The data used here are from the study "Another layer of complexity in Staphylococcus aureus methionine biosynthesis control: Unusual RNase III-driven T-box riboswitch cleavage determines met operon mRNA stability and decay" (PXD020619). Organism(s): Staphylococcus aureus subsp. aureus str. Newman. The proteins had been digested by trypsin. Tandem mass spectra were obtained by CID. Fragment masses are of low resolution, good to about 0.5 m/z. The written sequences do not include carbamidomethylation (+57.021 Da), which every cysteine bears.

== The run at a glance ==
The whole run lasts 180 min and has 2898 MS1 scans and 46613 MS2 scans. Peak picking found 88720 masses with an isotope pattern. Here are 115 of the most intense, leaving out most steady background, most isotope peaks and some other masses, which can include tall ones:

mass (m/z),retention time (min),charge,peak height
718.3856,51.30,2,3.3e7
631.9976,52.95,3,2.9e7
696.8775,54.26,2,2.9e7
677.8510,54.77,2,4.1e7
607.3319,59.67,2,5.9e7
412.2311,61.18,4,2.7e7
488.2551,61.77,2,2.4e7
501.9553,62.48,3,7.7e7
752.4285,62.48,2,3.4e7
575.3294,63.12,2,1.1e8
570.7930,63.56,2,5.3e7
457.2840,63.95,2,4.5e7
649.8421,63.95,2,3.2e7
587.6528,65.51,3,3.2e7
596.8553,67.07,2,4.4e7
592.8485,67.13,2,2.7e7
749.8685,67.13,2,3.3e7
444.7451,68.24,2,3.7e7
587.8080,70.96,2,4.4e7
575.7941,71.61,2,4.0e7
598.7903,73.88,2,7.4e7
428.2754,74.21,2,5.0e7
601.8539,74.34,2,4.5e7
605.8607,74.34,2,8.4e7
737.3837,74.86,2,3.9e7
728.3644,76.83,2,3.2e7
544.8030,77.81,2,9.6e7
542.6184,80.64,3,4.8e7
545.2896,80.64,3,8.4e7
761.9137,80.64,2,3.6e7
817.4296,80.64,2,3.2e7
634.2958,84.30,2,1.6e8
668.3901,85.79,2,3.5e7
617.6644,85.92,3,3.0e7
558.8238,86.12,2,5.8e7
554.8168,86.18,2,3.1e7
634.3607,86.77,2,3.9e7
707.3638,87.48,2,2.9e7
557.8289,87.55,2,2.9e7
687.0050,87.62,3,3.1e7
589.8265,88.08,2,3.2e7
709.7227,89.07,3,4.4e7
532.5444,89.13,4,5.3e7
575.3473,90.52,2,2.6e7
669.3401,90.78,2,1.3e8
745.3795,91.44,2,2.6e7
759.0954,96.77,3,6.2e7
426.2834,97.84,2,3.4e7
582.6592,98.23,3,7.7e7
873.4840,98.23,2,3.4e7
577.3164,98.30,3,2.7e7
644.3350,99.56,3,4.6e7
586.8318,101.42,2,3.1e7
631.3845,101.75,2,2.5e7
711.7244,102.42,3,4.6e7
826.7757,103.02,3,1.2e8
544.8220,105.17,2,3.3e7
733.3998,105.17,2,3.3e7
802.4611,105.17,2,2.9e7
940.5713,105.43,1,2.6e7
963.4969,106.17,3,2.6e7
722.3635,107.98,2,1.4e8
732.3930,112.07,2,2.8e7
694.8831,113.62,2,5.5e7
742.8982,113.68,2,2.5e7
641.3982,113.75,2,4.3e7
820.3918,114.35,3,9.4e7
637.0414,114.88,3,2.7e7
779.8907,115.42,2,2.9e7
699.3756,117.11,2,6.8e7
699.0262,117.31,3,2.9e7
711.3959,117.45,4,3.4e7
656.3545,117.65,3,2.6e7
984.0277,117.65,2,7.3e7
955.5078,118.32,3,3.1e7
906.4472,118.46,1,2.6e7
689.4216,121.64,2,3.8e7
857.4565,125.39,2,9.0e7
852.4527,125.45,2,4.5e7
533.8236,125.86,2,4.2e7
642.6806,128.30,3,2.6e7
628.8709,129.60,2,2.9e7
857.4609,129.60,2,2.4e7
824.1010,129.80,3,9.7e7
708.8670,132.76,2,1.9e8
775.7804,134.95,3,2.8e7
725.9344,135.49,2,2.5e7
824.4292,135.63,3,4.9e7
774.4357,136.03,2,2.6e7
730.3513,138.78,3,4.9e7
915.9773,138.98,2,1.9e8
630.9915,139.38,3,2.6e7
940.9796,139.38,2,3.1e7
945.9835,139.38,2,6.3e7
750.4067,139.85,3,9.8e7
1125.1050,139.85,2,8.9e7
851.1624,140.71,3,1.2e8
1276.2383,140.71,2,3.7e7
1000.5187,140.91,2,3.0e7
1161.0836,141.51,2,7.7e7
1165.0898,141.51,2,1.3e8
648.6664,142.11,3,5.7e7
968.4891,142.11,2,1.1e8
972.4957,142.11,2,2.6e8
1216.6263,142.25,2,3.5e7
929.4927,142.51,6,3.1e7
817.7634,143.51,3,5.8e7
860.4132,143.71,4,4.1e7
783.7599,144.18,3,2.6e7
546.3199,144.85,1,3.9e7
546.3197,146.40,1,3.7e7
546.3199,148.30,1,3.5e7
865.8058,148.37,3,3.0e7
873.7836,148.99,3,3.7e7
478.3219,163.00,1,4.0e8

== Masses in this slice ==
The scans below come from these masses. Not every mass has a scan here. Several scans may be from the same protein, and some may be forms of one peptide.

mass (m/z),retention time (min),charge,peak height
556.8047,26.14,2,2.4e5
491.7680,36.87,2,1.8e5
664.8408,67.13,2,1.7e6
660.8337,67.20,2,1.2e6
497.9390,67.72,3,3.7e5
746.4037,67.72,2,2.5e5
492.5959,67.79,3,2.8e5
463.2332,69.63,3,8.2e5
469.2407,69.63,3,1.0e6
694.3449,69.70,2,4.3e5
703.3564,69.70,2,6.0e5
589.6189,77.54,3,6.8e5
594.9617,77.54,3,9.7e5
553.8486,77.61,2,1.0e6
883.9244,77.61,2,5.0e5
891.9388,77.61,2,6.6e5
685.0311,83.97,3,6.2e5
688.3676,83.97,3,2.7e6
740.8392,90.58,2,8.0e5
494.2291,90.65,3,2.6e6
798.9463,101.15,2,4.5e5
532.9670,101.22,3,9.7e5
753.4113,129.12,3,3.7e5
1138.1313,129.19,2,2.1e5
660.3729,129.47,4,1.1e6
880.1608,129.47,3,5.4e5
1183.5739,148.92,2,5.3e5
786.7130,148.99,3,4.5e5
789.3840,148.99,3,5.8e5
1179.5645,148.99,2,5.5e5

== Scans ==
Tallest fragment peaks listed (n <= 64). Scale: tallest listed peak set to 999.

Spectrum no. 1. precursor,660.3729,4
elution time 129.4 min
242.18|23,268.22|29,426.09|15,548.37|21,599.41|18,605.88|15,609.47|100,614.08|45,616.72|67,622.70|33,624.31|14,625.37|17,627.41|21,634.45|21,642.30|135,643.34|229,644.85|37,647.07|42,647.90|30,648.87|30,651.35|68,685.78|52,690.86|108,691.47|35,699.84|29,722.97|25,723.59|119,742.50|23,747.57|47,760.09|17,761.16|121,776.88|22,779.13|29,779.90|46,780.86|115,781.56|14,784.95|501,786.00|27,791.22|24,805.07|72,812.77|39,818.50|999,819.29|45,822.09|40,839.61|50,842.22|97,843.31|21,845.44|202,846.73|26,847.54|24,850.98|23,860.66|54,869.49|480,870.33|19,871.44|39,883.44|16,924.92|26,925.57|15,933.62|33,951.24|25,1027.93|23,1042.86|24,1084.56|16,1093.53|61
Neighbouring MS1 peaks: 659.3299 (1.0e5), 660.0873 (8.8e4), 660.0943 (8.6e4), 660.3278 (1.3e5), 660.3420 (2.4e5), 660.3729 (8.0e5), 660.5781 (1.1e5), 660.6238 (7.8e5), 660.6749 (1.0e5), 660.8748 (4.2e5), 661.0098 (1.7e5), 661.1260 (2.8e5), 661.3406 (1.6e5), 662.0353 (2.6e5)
Matches: no confident match

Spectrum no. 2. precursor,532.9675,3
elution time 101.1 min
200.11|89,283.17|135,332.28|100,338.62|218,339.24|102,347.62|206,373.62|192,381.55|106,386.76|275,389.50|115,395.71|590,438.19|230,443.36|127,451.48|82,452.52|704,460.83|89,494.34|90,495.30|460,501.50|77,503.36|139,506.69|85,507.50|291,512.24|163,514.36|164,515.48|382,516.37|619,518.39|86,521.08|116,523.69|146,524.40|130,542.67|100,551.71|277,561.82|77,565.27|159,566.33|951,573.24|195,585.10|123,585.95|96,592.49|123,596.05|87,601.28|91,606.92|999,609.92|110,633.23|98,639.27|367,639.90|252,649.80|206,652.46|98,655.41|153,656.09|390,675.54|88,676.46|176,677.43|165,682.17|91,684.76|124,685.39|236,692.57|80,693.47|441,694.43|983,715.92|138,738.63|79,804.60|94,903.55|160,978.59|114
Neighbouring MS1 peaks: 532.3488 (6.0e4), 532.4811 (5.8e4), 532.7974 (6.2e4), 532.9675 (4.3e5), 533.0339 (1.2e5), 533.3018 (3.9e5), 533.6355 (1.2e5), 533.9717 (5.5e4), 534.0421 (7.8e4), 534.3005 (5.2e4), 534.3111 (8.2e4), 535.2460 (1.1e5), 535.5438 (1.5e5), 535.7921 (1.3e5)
Matches:
- NIK(+8)LDTPLQAYFR(+10) (firm, 99%)
From: Iron-sulfur cluster assembly SufBD family protein SAV0846 (SAV0846, Q99VF9)
Fragment ions:
694.43 → y5
566.33 → y4
452.52 → b8(2+)
516.37 → b9(2+)
395.71 → b7(2+)
495.30 → y3
693.47 → b6
507.50 → b9-H2O(2+)
685.39 → y11(2+)
903.55 → b8
503.36 → y8(2+)
592.49 → b5
332.28 → y2
200.11 → a2

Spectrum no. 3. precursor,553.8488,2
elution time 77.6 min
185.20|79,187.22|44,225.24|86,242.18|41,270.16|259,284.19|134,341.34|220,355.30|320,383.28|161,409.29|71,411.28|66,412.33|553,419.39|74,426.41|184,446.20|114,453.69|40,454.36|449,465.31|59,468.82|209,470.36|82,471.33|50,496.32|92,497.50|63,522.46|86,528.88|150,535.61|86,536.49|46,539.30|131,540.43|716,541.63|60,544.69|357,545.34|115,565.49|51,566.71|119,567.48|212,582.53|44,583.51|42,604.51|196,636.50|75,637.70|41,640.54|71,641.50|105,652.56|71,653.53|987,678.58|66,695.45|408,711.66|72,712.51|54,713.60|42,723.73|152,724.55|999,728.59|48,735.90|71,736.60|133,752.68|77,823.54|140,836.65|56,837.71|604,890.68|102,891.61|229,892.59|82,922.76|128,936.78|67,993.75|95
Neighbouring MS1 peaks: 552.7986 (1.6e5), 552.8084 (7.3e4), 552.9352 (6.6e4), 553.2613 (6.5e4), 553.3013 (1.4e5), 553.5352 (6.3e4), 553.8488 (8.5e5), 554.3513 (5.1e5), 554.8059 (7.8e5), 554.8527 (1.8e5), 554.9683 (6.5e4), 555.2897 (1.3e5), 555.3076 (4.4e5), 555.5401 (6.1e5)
Matches:
- IGVLALQGAVR(+10) (firm, 99%)
From: Pyridoxal 5'-phosphate synthase subunit PdxT (pdxT, A6QEH2)
Fragment ions:
724.55 → y7
653.53 → y6
540.43 → y5
837.71 → y8
412.33 → y4
454.36 → b5
695.45 → b7
544.69 → prec-H2O(2+)
355.30 → y3
270.16 → b3
567.48 → b6
468.82 → y9(2+)
426.41 → a5
383.28 → b4
823.54 → b9
284.19 → y2
922.76 → b10
993.75 → y10
185.20 → y1
752.68 → b8
636.50 → y6-NH3
419.39 → y8(2+)
936.78 → y9
678.58 → b7-NH3
242.18 → a3
637.70 → y6-NH3 13C

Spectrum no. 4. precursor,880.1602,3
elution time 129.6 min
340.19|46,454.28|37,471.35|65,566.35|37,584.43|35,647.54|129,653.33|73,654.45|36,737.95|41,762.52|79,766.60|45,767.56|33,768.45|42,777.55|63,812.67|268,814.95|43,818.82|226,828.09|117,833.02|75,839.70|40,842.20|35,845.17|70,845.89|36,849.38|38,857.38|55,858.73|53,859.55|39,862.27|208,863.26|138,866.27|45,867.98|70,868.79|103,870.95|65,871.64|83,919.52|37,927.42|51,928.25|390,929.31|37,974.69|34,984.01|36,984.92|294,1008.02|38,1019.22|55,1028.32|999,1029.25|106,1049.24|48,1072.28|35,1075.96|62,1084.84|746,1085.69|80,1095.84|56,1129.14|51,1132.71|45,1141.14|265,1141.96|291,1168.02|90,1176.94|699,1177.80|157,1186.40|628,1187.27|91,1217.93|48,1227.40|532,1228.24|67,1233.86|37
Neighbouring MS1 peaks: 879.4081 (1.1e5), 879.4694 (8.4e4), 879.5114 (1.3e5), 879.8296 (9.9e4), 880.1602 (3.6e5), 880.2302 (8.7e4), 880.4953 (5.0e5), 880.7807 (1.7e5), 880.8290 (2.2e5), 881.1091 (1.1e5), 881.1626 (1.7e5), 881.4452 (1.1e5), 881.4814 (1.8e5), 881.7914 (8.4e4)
Matches:
- NATALISLLSTNVDK(+8)DVIDAGK(+8)DLK(+8) (firm, 99%)
From: Putative 2-hydroxyacid dehydrogenase SAV2305 (SAV2305, Q99RW8)
Fragment ions:
1028.32 → y19(2+)
1084.84 → y20(2+)
1176.94 → y22(2+)
1186.40 → b23(2+)
1227.40 → y23(2+)
928.25 → y17(2+)
984.92 → y18(2+)
812.67 → y23-H2O(3+)
1141.14 → y21(2+)
818.82 → y23(3+)
647.54 → y6
828.09 → y15(2+)
1168.02 → y22-H2O(2+)
871.64 → y16(2+)
762.52 → y7
833.02 → b16(2+)
471.35 → b5
777.55 → y14(2+)
454.28 → b5-NH3
584.43 → b6
974.69 → y9

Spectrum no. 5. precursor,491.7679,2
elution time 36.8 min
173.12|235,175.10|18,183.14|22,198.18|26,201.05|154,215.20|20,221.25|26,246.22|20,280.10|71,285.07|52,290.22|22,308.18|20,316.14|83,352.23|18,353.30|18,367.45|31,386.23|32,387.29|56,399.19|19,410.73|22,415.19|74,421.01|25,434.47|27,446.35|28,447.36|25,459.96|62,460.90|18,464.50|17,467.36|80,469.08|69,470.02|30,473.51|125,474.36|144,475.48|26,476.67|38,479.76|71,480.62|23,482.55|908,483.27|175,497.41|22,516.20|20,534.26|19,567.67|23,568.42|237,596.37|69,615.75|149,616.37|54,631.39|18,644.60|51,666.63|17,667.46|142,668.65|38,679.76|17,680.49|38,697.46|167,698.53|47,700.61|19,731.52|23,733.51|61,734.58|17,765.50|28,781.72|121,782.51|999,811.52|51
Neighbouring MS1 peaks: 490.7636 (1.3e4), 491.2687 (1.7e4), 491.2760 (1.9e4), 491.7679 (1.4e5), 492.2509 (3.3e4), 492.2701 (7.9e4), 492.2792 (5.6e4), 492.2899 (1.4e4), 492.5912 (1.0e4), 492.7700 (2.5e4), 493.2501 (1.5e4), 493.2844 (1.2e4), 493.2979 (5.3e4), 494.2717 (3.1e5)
Matches:
- SIDVTNTPK(+8) (firm, 99%)
From: Putative 2-hydroxyacid dehydrogenase SAV2305 (SAV2305, Q99RW8)
Fragment ions:
782.51 → y7
482.55 → prec-H2O(2+)
568.42 → y5
173.12 → a2
201.05 → b2
667.46 → y6
316.14 → b3
467.36 → y4
415.19 → b4
387.29 → a4
811.52 → b8-NH3
668.65 → y6 13C
765.50 → y7-NH3
731.52 → b7
183.14 → b2-H2O
353.30 → y3

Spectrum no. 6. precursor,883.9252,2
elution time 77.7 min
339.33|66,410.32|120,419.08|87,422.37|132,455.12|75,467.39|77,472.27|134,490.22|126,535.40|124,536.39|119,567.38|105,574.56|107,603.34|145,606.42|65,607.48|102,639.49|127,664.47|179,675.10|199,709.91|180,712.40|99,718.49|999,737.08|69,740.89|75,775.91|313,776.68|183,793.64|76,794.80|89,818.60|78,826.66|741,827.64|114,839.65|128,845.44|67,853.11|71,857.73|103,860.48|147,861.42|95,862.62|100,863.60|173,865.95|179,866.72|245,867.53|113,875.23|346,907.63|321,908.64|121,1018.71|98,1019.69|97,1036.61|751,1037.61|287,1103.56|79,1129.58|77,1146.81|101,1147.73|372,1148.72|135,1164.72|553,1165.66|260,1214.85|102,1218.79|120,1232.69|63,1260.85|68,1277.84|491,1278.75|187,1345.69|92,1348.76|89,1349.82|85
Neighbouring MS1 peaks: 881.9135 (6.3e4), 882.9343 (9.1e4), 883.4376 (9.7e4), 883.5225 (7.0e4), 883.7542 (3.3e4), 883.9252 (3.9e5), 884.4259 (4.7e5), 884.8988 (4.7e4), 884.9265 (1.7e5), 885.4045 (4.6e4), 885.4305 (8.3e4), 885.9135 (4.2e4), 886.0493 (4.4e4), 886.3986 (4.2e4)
Matches:
- DTDSALQENEELFKK (firm, 99%)
From: Iron-sulfur cluster assembly SufBD family protein SAV0846 (SAV0846, Q99VF9)
Fragment ions:
718.49 → y12(2+)
1036.61 → y8
826.66 → y14(2+)
1164.72 → y9
1277.84 → y10
875.23 → prec-H2O(2+)
907.63 → y7
775.91 → y13(2+)
1037.61 → y8 13C
1165.66 → y9 13C
675.10 → y11(2+)
1278.75 → y10 13C
664.47 → y5
860.48 → b8
603.34 → b6
472.27 → b5-H2O
422.37 → y3
639.49 → y10(2+)
490.22 → b5
535.40 → y4
908.64 → y7 13C
861.42 → b8 13C
1345.69 → b12
1348.76 → y11
1349.82 → y11 13C
1103.56 → b10
793.64 → y6
1260.85 → y10-NH3
1232.69 → b11

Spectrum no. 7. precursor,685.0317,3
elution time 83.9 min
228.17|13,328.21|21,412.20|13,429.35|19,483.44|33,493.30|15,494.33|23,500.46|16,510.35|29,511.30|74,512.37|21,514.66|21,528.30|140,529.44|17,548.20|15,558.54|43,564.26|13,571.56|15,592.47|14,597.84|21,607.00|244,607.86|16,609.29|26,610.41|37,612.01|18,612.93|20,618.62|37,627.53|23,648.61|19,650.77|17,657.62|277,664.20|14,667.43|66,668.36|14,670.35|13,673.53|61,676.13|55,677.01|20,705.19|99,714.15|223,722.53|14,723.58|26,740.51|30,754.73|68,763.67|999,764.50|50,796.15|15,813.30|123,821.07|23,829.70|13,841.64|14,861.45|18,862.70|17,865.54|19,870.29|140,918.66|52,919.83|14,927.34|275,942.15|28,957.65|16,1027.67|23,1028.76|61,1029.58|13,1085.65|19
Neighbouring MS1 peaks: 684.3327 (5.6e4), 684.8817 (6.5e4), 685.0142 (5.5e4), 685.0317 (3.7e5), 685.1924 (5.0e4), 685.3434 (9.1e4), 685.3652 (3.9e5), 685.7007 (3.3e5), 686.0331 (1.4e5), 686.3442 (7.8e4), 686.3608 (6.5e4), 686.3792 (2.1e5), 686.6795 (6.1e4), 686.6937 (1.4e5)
Matches:
- SLNNVVLTPHIGNATFEAR (firm, 99%)
From: Putative 2-hydroxyacid dehydrogenase SAV2305 (SAV2305, Q99RW8)
Fragment ions:
763.67 → y14(2+)
657.62 → y12(2+)
927.34 → y17(2+)
607.00 → y11(2+)
714.15 → y13(2+)
870.29 → y16(2+)
528.30 → b5
813.30 → y15(2+)
705.19 → y13-H2O(2+) or y13-NH3(2+)
511.30 → b5-NH3
558.54 → y10(2+)
610.41 → b6-NH3
740.51 → b7
510.35 → b5-H2O
609.29 → b6-H2O
627.53 → b6
512.37 → b5-NH3 13C
597.84 → y11-H2O(2+)
529.44 → b5 13C

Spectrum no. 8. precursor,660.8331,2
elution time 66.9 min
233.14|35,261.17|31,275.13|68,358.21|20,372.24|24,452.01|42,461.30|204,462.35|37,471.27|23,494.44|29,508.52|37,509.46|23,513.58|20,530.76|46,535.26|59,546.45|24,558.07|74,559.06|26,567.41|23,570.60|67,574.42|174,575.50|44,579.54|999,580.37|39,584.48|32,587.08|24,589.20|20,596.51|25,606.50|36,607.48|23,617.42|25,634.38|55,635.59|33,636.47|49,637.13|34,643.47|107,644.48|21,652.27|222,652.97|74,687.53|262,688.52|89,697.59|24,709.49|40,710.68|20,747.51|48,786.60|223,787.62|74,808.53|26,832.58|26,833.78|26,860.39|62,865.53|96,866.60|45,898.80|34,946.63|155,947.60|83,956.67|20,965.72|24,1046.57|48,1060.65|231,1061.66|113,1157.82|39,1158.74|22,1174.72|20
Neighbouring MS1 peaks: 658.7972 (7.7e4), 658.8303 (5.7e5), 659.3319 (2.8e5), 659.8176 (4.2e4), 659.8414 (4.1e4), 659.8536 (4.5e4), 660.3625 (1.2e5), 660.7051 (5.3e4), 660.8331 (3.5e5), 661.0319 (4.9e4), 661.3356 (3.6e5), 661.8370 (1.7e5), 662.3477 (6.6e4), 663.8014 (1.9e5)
Matches:
- YPNCVLLGEGAK (firm, 99%)
From: Iron-sulfur cluster assembly SufBD family protein SAV0846 (SAV0846, Q99VF9)
Fragment ions:
579.54 → y11(2+)
687.53 → y7
1060.65 → y10
786.60 → y8
461.30 → y5
574.42 → y6
946.63 → y9
1061.66 → y10 13C
688.52 → y7 13C
947.60 → y9 13C
787.62 → y8 13C
275.13 → y3
535.26 → b4
634.38 → b5
747.51 → b6
1046.57 → b9
575.50 → y6 13C
462.35 → y5 13C
233.14 → a2
261.17 → b2
832.58 → a7
617.42 → b5-NH3
358.21 → b3-NH3
1174.72 → b11

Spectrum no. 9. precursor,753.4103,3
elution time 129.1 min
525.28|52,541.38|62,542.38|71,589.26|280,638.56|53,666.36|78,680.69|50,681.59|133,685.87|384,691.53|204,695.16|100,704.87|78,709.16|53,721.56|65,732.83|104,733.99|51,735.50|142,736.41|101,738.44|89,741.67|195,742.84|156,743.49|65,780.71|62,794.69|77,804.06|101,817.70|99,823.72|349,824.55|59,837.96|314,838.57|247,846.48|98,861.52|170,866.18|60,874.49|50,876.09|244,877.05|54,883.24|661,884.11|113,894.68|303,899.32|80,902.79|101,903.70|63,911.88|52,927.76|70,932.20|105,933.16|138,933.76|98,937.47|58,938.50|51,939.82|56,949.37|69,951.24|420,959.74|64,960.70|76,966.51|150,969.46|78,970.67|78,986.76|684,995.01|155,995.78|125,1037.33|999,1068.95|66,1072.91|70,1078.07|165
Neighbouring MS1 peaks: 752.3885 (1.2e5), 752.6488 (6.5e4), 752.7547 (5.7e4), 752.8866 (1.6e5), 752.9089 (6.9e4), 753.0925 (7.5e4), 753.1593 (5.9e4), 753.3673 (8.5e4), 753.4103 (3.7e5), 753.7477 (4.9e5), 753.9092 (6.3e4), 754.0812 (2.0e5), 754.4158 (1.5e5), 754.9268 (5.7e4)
Relative to scan 4, the neutral mass is about 380.25 Da lighter. Shifted by that mass, divided by the ion's charge: that scan's y16(2+) to 681.59 (y13(2+) here), y19(2+) to 837.96 (y16(2+) here), y20(2+) to 894.68 (y17(2+) here), y21(2+) to 951.24 (y18(2+) here), y22(2+) to 986.76 (y19(2+) here).
Matches:
- NATALISLLSTNVDKDVIDAGK (good, 90%)
From: Putative 2-hydroxyacid dehydrogenase SAV2305 (SAV2305, Q99RW8)
Fragment ions:
1037.33 → y20(2+)
986.76 → y19(2+)
951.24 → y18(2+)
837.96 → y16(2+)
894.68 → y17(2+)
966.51 → b10-H2O
681.59 → y13(2+)

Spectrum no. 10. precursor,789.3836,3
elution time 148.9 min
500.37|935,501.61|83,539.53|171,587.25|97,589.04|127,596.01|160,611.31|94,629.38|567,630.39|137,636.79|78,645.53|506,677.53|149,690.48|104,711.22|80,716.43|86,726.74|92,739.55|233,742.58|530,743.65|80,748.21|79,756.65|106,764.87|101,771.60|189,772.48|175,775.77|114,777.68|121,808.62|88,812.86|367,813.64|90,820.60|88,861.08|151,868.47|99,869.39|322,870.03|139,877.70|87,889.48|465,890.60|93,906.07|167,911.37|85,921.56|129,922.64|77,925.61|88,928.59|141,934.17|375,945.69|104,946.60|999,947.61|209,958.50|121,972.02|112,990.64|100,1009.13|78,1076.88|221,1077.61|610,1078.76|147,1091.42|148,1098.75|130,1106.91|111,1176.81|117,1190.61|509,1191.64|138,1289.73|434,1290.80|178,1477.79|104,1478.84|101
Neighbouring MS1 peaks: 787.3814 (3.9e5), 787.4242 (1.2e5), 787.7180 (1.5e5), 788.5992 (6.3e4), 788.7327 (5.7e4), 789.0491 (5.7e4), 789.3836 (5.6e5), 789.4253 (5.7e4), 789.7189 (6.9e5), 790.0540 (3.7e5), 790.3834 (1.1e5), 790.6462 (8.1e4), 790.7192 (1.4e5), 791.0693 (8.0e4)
Matches:
- GISEEEATEMIVMGFIEPFTK(+8) (firm, 99%)
From: Iron-sulfur cluster assembly SufBD family protein SAV0846 (SAV0846, Q99VF9)
Fragment ions:
946.60 → y8
500.37 → y4
1077.61 → y9
629.38 → y5
742.58 → y6
1190.61 → b11
645.53 → b12(2+) or y11(2+)
889.48 → y7
1289.73 → y11 or b12
934.17 → b17(2+)
812.86 → b15(2+)
869.39 → b16(2+)
739.55 → b14(2+)
947.61 → y8 13C
539.53 → b10(2+) or y9(2+)
596.01 → b11(2+)
1078.76 → y9 13C
928.59 → y8-H2O or b9-H2O
1191.64 → b11 13C
630.39 → y5 13C
1098.75 → y19(2+)
589.04 → y10(2+)
1176.81 → y10
775.77 → y13(2+)
1106.91 → b20(2+)
1477.79 → b14
1478.84 → b14 13C
990.64 → y17(2+)
611.31 → y5-H2O
890.60 → y7 13C
716.43 → b7
743.65 → y6 13C
711.22 → y12(2+) or b13(2+)

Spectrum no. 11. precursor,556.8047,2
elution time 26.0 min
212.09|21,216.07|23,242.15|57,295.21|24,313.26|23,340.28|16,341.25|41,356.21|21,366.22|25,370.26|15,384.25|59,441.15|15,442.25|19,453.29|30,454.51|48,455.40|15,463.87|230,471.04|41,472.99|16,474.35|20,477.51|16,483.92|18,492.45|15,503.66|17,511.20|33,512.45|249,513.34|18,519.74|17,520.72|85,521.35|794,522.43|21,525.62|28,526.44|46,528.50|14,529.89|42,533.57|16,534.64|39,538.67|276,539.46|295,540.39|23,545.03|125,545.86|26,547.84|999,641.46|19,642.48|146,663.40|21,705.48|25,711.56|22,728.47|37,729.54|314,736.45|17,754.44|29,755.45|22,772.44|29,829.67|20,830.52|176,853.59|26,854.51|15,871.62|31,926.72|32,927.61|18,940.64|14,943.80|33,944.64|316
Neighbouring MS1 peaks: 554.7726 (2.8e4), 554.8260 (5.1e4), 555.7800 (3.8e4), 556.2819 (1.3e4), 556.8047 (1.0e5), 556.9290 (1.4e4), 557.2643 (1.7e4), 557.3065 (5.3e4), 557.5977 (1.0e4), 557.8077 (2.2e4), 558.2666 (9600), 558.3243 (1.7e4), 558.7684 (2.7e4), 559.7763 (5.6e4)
Matches:
- APNTSSTIVSK(+8) (firm, 99%)
From: Iron-sulfur cluster assembly SufBD family protein SAV0846 (SAV0846, Q99VF9)
Fragment ions:
547.84 → prec-H2O(2+)
521.35 → y10(2+)
944.64 → y9
729.54 → y7
512.45 → y10-H2O(2+)
463.87 → y9-H2O(2+)
830.52 → y8
642.48 → y6
384.25 → b4
242.15 → y2
454.51 → y4
341.25 → y3
926.72 → y9-H2O
871.62 → b9
453.29 → b5-H2O
772.44 → b8
754.44 → b8-H2O
853.59 → b9-H2O
366.22 → b4-H2O
711.56 → y7-H2O
455.40 → y4 13C

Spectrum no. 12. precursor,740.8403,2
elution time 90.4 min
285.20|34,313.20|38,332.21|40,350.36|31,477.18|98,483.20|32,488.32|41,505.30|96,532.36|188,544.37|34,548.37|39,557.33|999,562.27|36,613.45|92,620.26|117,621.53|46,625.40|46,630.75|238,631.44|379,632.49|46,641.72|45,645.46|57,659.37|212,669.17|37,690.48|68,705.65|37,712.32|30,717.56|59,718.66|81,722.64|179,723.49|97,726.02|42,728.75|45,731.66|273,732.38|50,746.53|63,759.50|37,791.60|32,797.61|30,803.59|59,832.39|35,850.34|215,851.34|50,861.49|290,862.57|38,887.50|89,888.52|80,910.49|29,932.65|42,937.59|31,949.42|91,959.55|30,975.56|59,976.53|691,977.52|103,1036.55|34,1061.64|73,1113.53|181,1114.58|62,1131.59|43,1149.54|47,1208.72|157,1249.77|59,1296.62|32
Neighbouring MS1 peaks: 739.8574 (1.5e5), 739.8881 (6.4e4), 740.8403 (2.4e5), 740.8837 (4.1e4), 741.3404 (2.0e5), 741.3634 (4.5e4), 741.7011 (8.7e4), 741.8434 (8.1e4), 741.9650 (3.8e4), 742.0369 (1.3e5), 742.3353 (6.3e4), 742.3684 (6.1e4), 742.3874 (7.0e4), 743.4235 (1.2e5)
Matches:
- YGFHDDDVSIFR(+10) (firm, 99%)
From: Iron-sulfur cluster assembly SufBD family protein SAV0846 (SAV0846, Q99VF9)
Fragment ions:
557.33 → y9(2+)
976.53 → y8
631.44 → y5
861.49 → y7
731.66 → prec-H2O(2+)
630.75 → y10(2+)
850.34 → b7
659.37 → y11(2+)
532.36 → y4
1113.53 → y9
620.26 → b5
977.52 → y8 13C
477.18 → a4
505.30 → b4
613.45 → y5-H2O
949.42 → b8
746.53 → y6
1114.58 → y9 13C
851.34 → b7 13C
1149.54 → b10
632.49 → y5 13C
1131.59 → b10-H2O
332.21 → y2
862.57 → y7 13C
832.39 → b7-H2O
1036.55 → b9
1296.62 → b11
959.55 → y8-NH3

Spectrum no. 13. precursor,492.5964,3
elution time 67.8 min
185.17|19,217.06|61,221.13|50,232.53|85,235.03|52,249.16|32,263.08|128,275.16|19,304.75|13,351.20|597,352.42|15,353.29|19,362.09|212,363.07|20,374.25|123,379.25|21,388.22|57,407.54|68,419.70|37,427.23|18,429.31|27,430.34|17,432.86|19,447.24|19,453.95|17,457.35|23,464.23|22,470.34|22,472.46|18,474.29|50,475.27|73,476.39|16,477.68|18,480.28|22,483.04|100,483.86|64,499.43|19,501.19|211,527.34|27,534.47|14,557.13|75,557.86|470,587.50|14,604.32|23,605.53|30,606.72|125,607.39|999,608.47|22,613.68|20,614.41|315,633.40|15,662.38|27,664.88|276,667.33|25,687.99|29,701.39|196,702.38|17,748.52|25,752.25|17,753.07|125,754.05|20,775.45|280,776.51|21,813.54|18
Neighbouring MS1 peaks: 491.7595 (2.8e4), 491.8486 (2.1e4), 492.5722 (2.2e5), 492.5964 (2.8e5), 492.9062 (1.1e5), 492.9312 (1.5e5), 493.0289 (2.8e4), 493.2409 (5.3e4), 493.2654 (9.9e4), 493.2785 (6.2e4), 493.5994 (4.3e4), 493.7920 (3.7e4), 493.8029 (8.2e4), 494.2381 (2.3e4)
Matches:
- TFDKLGIPEAEQK (firm, 99%)
From: Iron-sulfur cluster assembly SufBD family protein SAV0846 (SAV0846, Q99VF9)
Fragment ions:
351.20 → y6(2+)
614.41 → y11(2+)
775.45 → b7
501.19 → b9(2+)
701.39 → y6
557.13 → y10(2+)
388.22 → b7(2+)
474.29 → b4-H2O
221.13 → a2
249.16 → b2
687.99 → y12(2+)
662.38 → b6
457.35 → y4-H2O
604.32 → y5
776.51 → b7 13C
702.38 → y6 13C

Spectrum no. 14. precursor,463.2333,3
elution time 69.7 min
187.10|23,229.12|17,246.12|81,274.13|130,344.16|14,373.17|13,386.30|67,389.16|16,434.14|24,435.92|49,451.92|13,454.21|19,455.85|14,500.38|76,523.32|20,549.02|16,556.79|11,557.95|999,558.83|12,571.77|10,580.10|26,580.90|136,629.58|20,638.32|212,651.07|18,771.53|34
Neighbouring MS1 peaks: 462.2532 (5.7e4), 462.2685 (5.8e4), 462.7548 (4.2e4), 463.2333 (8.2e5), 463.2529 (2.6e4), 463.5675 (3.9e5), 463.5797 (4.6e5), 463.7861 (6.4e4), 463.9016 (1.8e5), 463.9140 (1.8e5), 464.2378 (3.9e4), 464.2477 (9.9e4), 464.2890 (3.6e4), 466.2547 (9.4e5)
Matches:
- SWDEVPEEIKR (firm, 99%)
From: Iron-sulfur cluster assembly SufBD family protein SAV0846 (SAV0846, Q99VF9)
Fragment ions:
557.95 → y9(2+)
274.13 → b2
246.12 → a2
386.30 → y6(2+)
435.92 → y7(2+)
771.53 → y6

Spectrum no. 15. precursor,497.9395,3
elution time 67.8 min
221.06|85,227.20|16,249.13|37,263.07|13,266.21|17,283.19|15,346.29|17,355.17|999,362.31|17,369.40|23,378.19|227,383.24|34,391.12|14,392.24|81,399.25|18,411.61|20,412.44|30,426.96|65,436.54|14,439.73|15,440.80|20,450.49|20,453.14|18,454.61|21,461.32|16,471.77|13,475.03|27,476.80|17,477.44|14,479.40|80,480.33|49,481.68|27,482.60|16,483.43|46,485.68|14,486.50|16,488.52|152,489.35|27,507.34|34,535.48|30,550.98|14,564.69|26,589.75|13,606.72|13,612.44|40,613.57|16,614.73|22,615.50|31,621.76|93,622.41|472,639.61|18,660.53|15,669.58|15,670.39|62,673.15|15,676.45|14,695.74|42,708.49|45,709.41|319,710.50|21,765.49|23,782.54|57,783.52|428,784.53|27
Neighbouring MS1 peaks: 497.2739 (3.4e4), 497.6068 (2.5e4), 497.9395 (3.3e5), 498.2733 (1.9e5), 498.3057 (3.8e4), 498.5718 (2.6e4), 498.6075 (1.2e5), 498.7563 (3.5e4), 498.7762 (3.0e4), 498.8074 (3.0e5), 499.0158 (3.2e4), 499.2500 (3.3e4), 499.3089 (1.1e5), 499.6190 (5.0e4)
Matches:
- TFDK(+8)LGIPEAEQK(+8) (firm, 99%)
From: Iron-sulfur cluster assembly SufBD family protein SAV0846 (SAV0846, Q99VF9)
Fragment ions:
355.17 → y6(2+)
622.41 → y11(2+)
783.52 → b7
709.41 → y6
221.06 → a2
392.24 → b7(2+)
670.39 → b6
612.44 → y5
249.13 → b2
784.53 → b7 13C
765.49 → b7-H2O
710.50 → y6 13C
613.57 → y5 13C

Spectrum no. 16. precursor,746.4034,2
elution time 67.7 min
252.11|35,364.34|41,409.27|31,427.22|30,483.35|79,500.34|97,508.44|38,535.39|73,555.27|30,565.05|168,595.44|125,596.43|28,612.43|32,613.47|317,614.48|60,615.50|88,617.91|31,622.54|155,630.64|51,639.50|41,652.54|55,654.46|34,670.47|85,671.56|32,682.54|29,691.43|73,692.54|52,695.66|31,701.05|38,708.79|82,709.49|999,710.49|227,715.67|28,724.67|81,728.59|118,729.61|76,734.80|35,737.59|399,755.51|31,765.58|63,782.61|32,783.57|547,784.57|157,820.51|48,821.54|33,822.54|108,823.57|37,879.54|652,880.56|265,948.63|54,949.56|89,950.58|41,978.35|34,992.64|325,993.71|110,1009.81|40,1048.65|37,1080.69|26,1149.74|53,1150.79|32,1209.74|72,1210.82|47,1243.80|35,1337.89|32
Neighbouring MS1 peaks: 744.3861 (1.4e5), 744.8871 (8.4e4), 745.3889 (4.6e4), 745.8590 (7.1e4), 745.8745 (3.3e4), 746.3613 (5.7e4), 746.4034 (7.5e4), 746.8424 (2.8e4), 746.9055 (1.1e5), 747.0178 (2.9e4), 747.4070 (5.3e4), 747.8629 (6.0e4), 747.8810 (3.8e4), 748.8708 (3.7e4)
Same neutral mass as scan 15, in a different charge state and at about the same time. The peaks in common include that scan's b6, b7, y5, y6 and y11(2+).
Matches:
- TFDK(+8)LGIPEAEQK(+8) (firm, 99%)
From: Iron-sulfur cluster assembly SufBD family protein SAV0846 (SAV0846, Q99VF9)
Fragment ions:
709.49 → y6
879.54 → y8
783.57 → b7
737.59 → prec-H2O(2+)
992.64 → y9
613.47 → b5
710.49 → y6 13C
565.05 → y10(2+)
784.57 → b7 13C
622.54 → y11(2+)
595.44 → b5-H2O
993.71 → y9 13C
822.54 → y7
500.34 → b4
670.47 → b6
691.43 → y6-H2O
1209.74 → b11
765.58 → b7-H2O
614.48 → b5 13C
652.54 → b6-H2O
1210.82 → b11 13C
364.34 → b3
823.57 → y7 13C
1243.80 → y11
612.43 → y5
1337.89 → b12
671.56 → b6 13C
755.51 → a7
1080.69 → b10

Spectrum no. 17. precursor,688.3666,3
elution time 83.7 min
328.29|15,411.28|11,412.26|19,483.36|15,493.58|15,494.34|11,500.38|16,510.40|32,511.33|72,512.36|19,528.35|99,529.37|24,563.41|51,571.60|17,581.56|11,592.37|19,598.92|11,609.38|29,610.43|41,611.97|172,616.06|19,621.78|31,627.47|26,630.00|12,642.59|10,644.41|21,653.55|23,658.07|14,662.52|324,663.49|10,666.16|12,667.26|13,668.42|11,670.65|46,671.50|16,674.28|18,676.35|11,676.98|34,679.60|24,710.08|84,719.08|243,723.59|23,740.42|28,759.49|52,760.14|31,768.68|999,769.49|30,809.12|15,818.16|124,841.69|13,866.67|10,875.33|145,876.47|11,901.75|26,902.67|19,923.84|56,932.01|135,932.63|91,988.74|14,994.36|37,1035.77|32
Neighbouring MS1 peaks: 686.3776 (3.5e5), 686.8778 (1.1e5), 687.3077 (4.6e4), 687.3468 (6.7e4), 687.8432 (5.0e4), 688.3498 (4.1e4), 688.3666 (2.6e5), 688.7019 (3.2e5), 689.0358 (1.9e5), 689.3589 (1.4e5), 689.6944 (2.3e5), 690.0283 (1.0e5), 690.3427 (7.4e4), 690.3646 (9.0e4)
Relative to scan 7, the neutral mass is about 10.00 Da heavier. Recurring here: scan 7's b5, b6 and b7. Shifted by that mass, divided by the ion's charge: scan 7's y10(2+) to 563.41, y11(2+) to 611.97, y12(2+) to 662.52, y13(2+) to 719.08, y14(2+) to 768.68.
Matches:
- SLNNVVLTPHIGNATFEAR(+10) (firm, 99%)
From: Putative 2-hydroxyacid dehydrogenase SAV2305 (SAV2305, Q99RW8)
Fragment ions:
768.68 → y14(2+)
662.52 → y12(2+)
719.08 → y13(2+)
611.97 → y11(2+)
875.33 → y8
932.01 → y17(2+)
818.16 → y15(2+) or y7
528.35 → b5
710.08 → y13-H2O(2+)
759.49 → y14-H2O(2+)
563.41 → y10(2+)
621.78 → y17(3+)
609.38 → b6-H2O
740.42 → b7
627.47 → b6
529.37 → b5 13C
876.47 → y8 13C

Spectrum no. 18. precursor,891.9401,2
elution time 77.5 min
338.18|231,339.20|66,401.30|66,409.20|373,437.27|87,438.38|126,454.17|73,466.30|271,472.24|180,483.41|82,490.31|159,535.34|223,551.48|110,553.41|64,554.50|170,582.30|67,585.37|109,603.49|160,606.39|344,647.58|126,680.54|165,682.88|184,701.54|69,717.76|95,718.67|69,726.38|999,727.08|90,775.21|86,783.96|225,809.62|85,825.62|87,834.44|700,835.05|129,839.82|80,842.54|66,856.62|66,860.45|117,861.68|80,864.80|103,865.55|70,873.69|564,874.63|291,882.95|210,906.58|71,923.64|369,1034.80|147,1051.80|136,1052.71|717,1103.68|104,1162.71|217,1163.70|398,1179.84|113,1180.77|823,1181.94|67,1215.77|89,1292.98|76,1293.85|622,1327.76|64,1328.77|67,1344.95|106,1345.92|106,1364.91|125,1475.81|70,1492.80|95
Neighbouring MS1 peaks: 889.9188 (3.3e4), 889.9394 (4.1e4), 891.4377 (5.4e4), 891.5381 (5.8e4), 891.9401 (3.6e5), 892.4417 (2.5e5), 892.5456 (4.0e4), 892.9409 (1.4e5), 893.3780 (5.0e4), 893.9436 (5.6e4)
Compared with scan 6, the neutral mass is about 16.03 Da heavier. The peaks in common include scan 6's b5, b6, b8 and b10. Shifted by that mass: that scan's y3 to 438.38, y4 to 551.48, y5 to 680.54, y6 to 809.62, y7 to 923.64.
Matches:
- DTDSALQENEELFK(+8)K(+8) (firm, 99%)
From: Iron-sulfur cluster assembly SufBD family protein SAV0846 (SAV0846, Q99VF9)
Fragment ions:
726.38 → y12(2+)
1180.77 → y9
1052.71 → y8
834.44 → y14(2+)
1293.85 → y10
1163.70 → y9-NH3
923.64 → y7
783.96 → y13(2+)
1162.71 → y9-H2O
882.95 → prec-H2O(2+)
472.24 → b5-H2O
680.54 → y5
603.49 → b6
490.31 → b5
647.58 → y10(2+)
438.38 → y3
1364.91 → y11
860.45 → b8
551.48 → y4
585.37 → b6-H2O
1103.68 → b10
1492.80 → b13
825.62 → y14-H2O(2+)
775.21 → y13-H2O(2+)
809.62 → y6
906.58 → y7-NH3
1475.81 → b13-NH3
1328.77 → b12-NH3
1181.94 → y9 13C
842.54 → b8-H2O
401.30 → b4-H2O
1327.76 → b12-H2O

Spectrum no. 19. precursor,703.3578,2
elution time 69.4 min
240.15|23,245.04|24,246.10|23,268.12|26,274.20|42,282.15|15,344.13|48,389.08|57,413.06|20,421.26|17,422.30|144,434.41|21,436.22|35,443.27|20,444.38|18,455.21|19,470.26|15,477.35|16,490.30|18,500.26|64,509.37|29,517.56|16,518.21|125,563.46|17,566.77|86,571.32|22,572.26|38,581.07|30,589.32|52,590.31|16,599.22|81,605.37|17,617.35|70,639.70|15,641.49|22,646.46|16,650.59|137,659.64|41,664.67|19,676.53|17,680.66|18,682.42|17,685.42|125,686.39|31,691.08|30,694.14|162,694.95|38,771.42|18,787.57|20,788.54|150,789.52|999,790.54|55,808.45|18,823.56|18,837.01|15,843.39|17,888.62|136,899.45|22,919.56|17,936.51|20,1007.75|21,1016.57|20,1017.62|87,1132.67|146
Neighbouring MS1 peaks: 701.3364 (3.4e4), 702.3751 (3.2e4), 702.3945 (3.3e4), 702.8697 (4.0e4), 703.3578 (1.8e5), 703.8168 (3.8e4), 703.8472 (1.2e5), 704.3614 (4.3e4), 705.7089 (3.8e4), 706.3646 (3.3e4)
Relative to scan 14, this peptide measures about 18.02 Da heavier. Shared peaks include scan 14's b2. Moved by the same mass, divided by the ion's charge: scan 14's y6 to 789.52, y9(2+) to 566.77.
Matches:
- SWDEVPEEIK(+8)R(+10) (firm, 99%)
From: Iron-sulfur cluster assembly SufBD family protein SAV0846 (SAV0846, Q99VF9)
Fragment ions:
789.52 → y6
694.14 → prec-H2O(2+)
1132.67 → y9
888.62 → y7
518.21 → b4
1017.62 → y8
566.77 → y9(2+)
599.22 → b5-H2O
617.35 → b5
500.26 → b4-H2O
389.08 → b3
790.54 → y6 13C
589.32 → a5
274.20 → b2
509.37 → y8(2+)
434.41 → y3
843.39 → b7
563.46 → y4

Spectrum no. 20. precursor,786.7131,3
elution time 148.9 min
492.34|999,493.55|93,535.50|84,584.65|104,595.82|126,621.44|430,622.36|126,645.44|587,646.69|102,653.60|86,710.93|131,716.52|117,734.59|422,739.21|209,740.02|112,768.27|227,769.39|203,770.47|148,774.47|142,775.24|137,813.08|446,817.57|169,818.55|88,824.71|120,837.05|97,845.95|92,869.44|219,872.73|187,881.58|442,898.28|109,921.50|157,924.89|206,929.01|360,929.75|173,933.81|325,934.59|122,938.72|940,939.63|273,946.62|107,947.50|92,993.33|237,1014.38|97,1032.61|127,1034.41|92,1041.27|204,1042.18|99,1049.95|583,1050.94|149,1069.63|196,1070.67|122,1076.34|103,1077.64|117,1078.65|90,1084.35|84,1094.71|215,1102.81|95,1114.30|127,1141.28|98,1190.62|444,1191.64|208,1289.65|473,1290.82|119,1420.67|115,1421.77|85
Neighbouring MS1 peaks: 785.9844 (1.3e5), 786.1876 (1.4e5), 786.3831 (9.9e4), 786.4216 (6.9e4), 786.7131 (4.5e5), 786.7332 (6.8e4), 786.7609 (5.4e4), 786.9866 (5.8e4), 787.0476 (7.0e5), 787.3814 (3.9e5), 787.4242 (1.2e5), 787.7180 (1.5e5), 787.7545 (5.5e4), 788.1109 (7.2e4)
Against scan 10, this peptide measures about 8.01 Da lighter. Recurring here: scan 10's b11, b11(2+), b15(2+), b16(2+) and b17(2+). Moved by the same mass: that scan's y4 to 492.34, y5 to 621.44, y6 to 734.59, y7 to 881.58, y8 to 938.72.
Matches:
- GISEEEATEMIVMGFIEPFTK (firm, 99%)
From: Iron-sulfur cluster assembly SufBD family protein SAV0846 (SAV0846, Q99VF9)
Fragment ions:
492.34 → y4
938.72 → y8
645.44 → b12(2+) or b6
1289.65 → b12
813.08 → b15(2+)
1190.62 → b11
881.58 → y7
621.44 → y5
734.59 → y6
933.81 → b17(2+)
939.63 → y8 13C
869.44 → b16(2+)
1094.71 → y19(2+)
1191.64 → b11 13C
1069.63 → y9
817.57 → b8
710.93 → b13(2+)
622.36 → y5 13C
595.82 → b11(2+)
1070.67 → y9 13C
1290.82 → b12 13C
1077.64 → b10
716.52 → y6-H2O or b7
1420.67 → b13
946.62 → b9
1078.65 → b10 13C
818.55 → b8 13C
1421.77 → b13 13C
535.50 → y9(2+)

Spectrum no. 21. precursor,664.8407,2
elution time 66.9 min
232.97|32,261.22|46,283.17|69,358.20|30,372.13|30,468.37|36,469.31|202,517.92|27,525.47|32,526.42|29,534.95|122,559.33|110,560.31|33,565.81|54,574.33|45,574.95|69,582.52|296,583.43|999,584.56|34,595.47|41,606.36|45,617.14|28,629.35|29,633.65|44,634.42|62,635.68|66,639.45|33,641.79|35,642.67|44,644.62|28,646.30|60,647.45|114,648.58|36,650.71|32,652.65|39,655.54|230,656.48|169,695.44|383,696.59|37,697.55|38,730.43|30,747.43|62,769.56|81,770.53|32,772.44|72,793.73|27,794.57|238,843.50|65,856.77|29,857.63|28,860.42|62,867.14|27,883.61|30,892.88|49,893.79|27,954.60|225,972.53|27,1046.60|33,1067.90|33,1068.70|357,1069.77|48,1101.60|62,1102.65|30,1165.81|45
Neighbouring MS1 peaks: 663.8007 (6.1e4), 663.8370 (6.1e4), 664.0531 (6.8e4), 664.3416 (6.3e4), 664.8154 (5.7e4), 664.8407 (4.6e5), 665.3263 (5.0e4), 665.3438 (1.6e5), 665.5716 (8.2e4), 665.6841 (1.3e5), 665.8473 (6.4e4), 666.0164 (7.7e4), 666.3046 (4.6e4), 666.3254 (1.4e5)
Against scan 8, this peptide measures about 8.02 Da heavier. Shared peaks include that scan's b2, b5, b6 and b9. Moved by the same mass: that scan's y3 to 283.17, y5 to 469.31, y6 to 582.52, y7 to 695.44, y8 to 794.57.
Matches:
- YPNCVLLGEGAK(+8) (firm, 99%)
From: Iron-sulfur cluster assembly SufBD family protein SAV0846 (SAV0846, Q99VF9)
Fragment ions:
583.43 → y11(2+)
695.44 → y7
1068.70 → y10
582.52 → y6
794.57 → y8
954.60 → y9
469.31 → y5
534.95 → y10(2+)
283.17 → y3
843.50 → b7-NH3
860.42 → b7
634.42 → b5
747.43 → b6
1069.77 → y10 13C
261.22 → b2
606.36 → a5
1165.81 → y11
696.59 → y7 13C
1046.60 → b9
358.20 → b3-NH3
730.43 → b6-NH3

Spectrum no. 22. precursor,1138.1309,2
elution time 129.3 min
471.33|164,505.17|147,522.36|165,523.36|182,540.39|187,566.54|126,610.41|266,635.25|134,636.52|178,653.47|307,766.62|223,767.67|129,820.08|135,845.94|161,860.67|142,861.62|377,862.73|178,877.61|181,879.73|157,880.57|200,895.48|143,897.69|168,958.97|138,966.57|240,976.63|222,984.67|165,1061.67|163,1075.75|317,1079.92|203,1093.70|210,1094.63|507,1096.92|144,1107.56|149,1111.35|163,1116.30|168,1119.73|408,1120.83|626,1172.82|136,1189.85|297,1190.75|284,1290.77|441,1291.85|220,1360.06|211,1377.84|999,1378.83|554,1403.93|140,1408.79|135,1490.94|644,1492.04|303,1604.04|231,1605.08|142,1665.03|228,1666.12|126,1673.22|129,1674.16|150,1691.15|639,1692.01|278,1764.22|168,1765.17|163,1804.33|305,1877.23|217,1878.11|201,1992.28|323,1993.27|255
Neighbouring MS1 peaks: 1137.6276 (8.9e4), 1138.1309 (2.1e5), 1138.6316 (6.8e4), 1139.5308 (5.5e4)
Matches:
- DATALISLLSTNVDK(+8)DVIDAGK(+8) (good, 90%)
From: Putative 2-hydroxyacid dehydrogenase SAV2305 (SAV2305, Q99RW8) (or a close relative)
Fragment ions:
1377.84 → y13
1490.94 → y14
1691.15 → y16
1378.83 → y13 13C
1290.77 → y12
861.62 → y8
1075.75 → y10
1804.33 → y17
1492.04 → y14 13C
1189.85 → y11
1692.01 → y16 13C
610.41 → y6
1604.04 → y15
976.63 → y9
1291.85 → y12 13C
880.57 → b9-H2O
862.73 → y8 13C
1605.08 → y15 13C
1172.82 → a12 or y11-NH3

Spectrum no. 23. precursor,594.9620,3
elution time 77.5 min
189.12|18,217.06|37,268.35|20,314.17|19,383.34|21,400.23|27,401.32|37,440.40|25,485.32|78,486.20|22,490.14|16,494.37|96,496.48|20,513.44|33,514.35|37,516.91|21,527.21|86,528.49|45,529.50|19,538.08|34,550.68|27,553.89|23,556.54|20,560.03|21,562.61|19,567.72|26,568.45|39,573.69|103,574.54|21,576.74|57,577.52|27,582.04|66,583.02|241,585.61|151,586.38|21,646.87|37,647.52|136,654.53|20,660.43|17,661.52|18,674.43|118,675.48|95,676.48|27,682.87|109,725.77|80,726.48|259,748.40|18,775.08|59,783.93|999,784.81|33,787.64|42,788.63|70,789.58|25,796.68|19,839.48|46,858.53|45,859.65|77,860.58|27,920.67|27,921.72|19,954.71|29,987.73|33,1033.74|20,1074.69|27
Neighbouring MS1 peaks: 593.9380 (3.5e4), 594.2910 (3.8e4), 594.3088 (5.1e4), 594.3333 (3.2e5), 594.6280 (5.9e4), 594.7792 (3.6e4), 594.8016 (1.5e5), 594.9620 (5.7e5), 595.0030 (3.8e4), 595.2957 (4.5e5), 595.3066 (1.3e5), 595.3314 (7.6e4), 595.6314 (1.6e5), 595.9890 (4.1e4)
Same neutral mass as scan 18, in a different charge state and at about the same time. Recurring here: scan 18's b5, y10(2+), y12(2+) and y13(2+).
Matches:
- DTDSALQENEELFK(+8)K(+8) (good, 85%)
From: Iron-sulfur cluster assembly SufBD family protein SAV0846 (SAV0846, Q99VF9)
Fragment ions:
783.93 → y13(2+)
726.48 → y12(2+)
647.52 → y10(2+)
682.87 → y11(2+)
527.21 → y8(2+)
217.06 → b2
490.14 → b5

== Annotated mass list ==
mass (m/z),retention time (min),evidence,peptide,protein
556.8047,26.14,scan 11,APNTSSTIVSK(+8),SAV0846
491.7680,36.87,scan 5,SIDVTNTPK(+8),SAV2305
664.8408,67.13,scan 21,YPNCVLLGEGAK(+8),SAV0846
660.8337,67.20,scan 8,YPNCVLLGEGAK,SAV0846
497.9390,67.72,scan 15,TFDK(+8)LGIPEAEQK(+8),SAV0846
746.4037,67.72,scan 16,TFDK(+8)LGIPEAEQK(+8),SAV0846
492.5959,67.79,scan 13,TFDKLGIPEAEQK,SAV0846
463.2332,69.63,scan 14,SWDEVPEEIKR,SAV0846
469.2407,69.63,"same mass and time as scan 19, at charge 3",SWDEVPEEIK(+8)R(+10),SAV0846
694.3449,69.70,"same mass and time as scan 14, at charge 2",SWDEVPEEIKR,SAV0846
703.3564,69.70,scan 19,SWDEVPEEIK(+8)R(+10),SAV0846
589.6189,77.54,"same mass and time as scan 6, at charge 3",DTDSALQENEELFKK,SAV0846
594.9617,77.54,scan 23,DTDSALQENEELFK(+8)K(+8),SAV0846
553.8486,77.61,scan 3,IGVLALQGAVR(+10),pdxT
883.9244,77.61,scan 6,DTDSALQENEELFKK,SAV0846
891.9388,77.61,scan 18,DTDSALQENEELFK(+8)K(+8),SAV0846
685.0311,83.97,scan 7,SLNNVVLTPHIGNATFEAR,SAV2305
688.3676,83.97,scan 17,SLNNVVLTPHIGNATFEAR(+10),SAV2305
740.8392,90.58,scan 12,YGFHDDDVSIFR(+10),SAV0846
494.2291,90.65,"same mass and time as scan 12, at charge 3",YGFHDDDVSIFR(+10),SAV0846
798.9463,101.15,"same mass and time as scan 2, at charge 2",NIK(+8)LDTPLQAYFR(+10),SAV0846
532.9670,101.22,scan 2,NIK(+8)LDTPLQAYFR(+10),SAV0846
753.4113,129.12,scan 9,NATALISLLSTNVDKDVIDAGK,SAV2305
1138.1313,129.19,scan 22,DATALISLLSTNVDK(+8)DVIDAGK(+8),SAV2305 (or a close relative)
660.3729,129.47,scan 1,unknown,-
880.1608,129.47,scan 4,NATALISLLSTNVDK(+8)DVIDAGK(+8)DLK(+8),SAV2305
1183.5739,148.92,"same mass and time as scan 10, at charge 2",GISEEEATEMIVMGFIEPFTK(+8),SAV0846
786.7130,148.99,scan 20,GISEEEATEMIVMGFIEPFTK,SAV0846
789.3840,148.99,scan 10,GISEEEATEMIVMGFIEPFTK(+8),SAV0846
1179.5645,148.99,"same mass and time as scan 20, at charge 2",GISEEEATEMIVMGFIEPFTK,SAV0846

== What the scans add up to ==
- Scans 2, 6, 8, 10, 11, 12, 13, 14, 15, 16, 18, 19, 20, 21 and 23: 8 peptides of Iron-sulfur cluster assembly SufBD family protein SAV0846 (SAV0846, Q99VF9). These scans cover residues 13-24, 91-114, 145-159, 191-203, 299-310, 335-345 and 422-442 of its 465 residues.
- Scans 4, 5, 7, 9, 17 and 22: 5 peptides of Putative 2-hydroxyacid dehydrogenase SAV2305 (SAV2305, Q99RW8). These scans cover residues 44-68, 89-97 and 274-292 of its 317 residues. 1 of the peptides could also come from a close relative.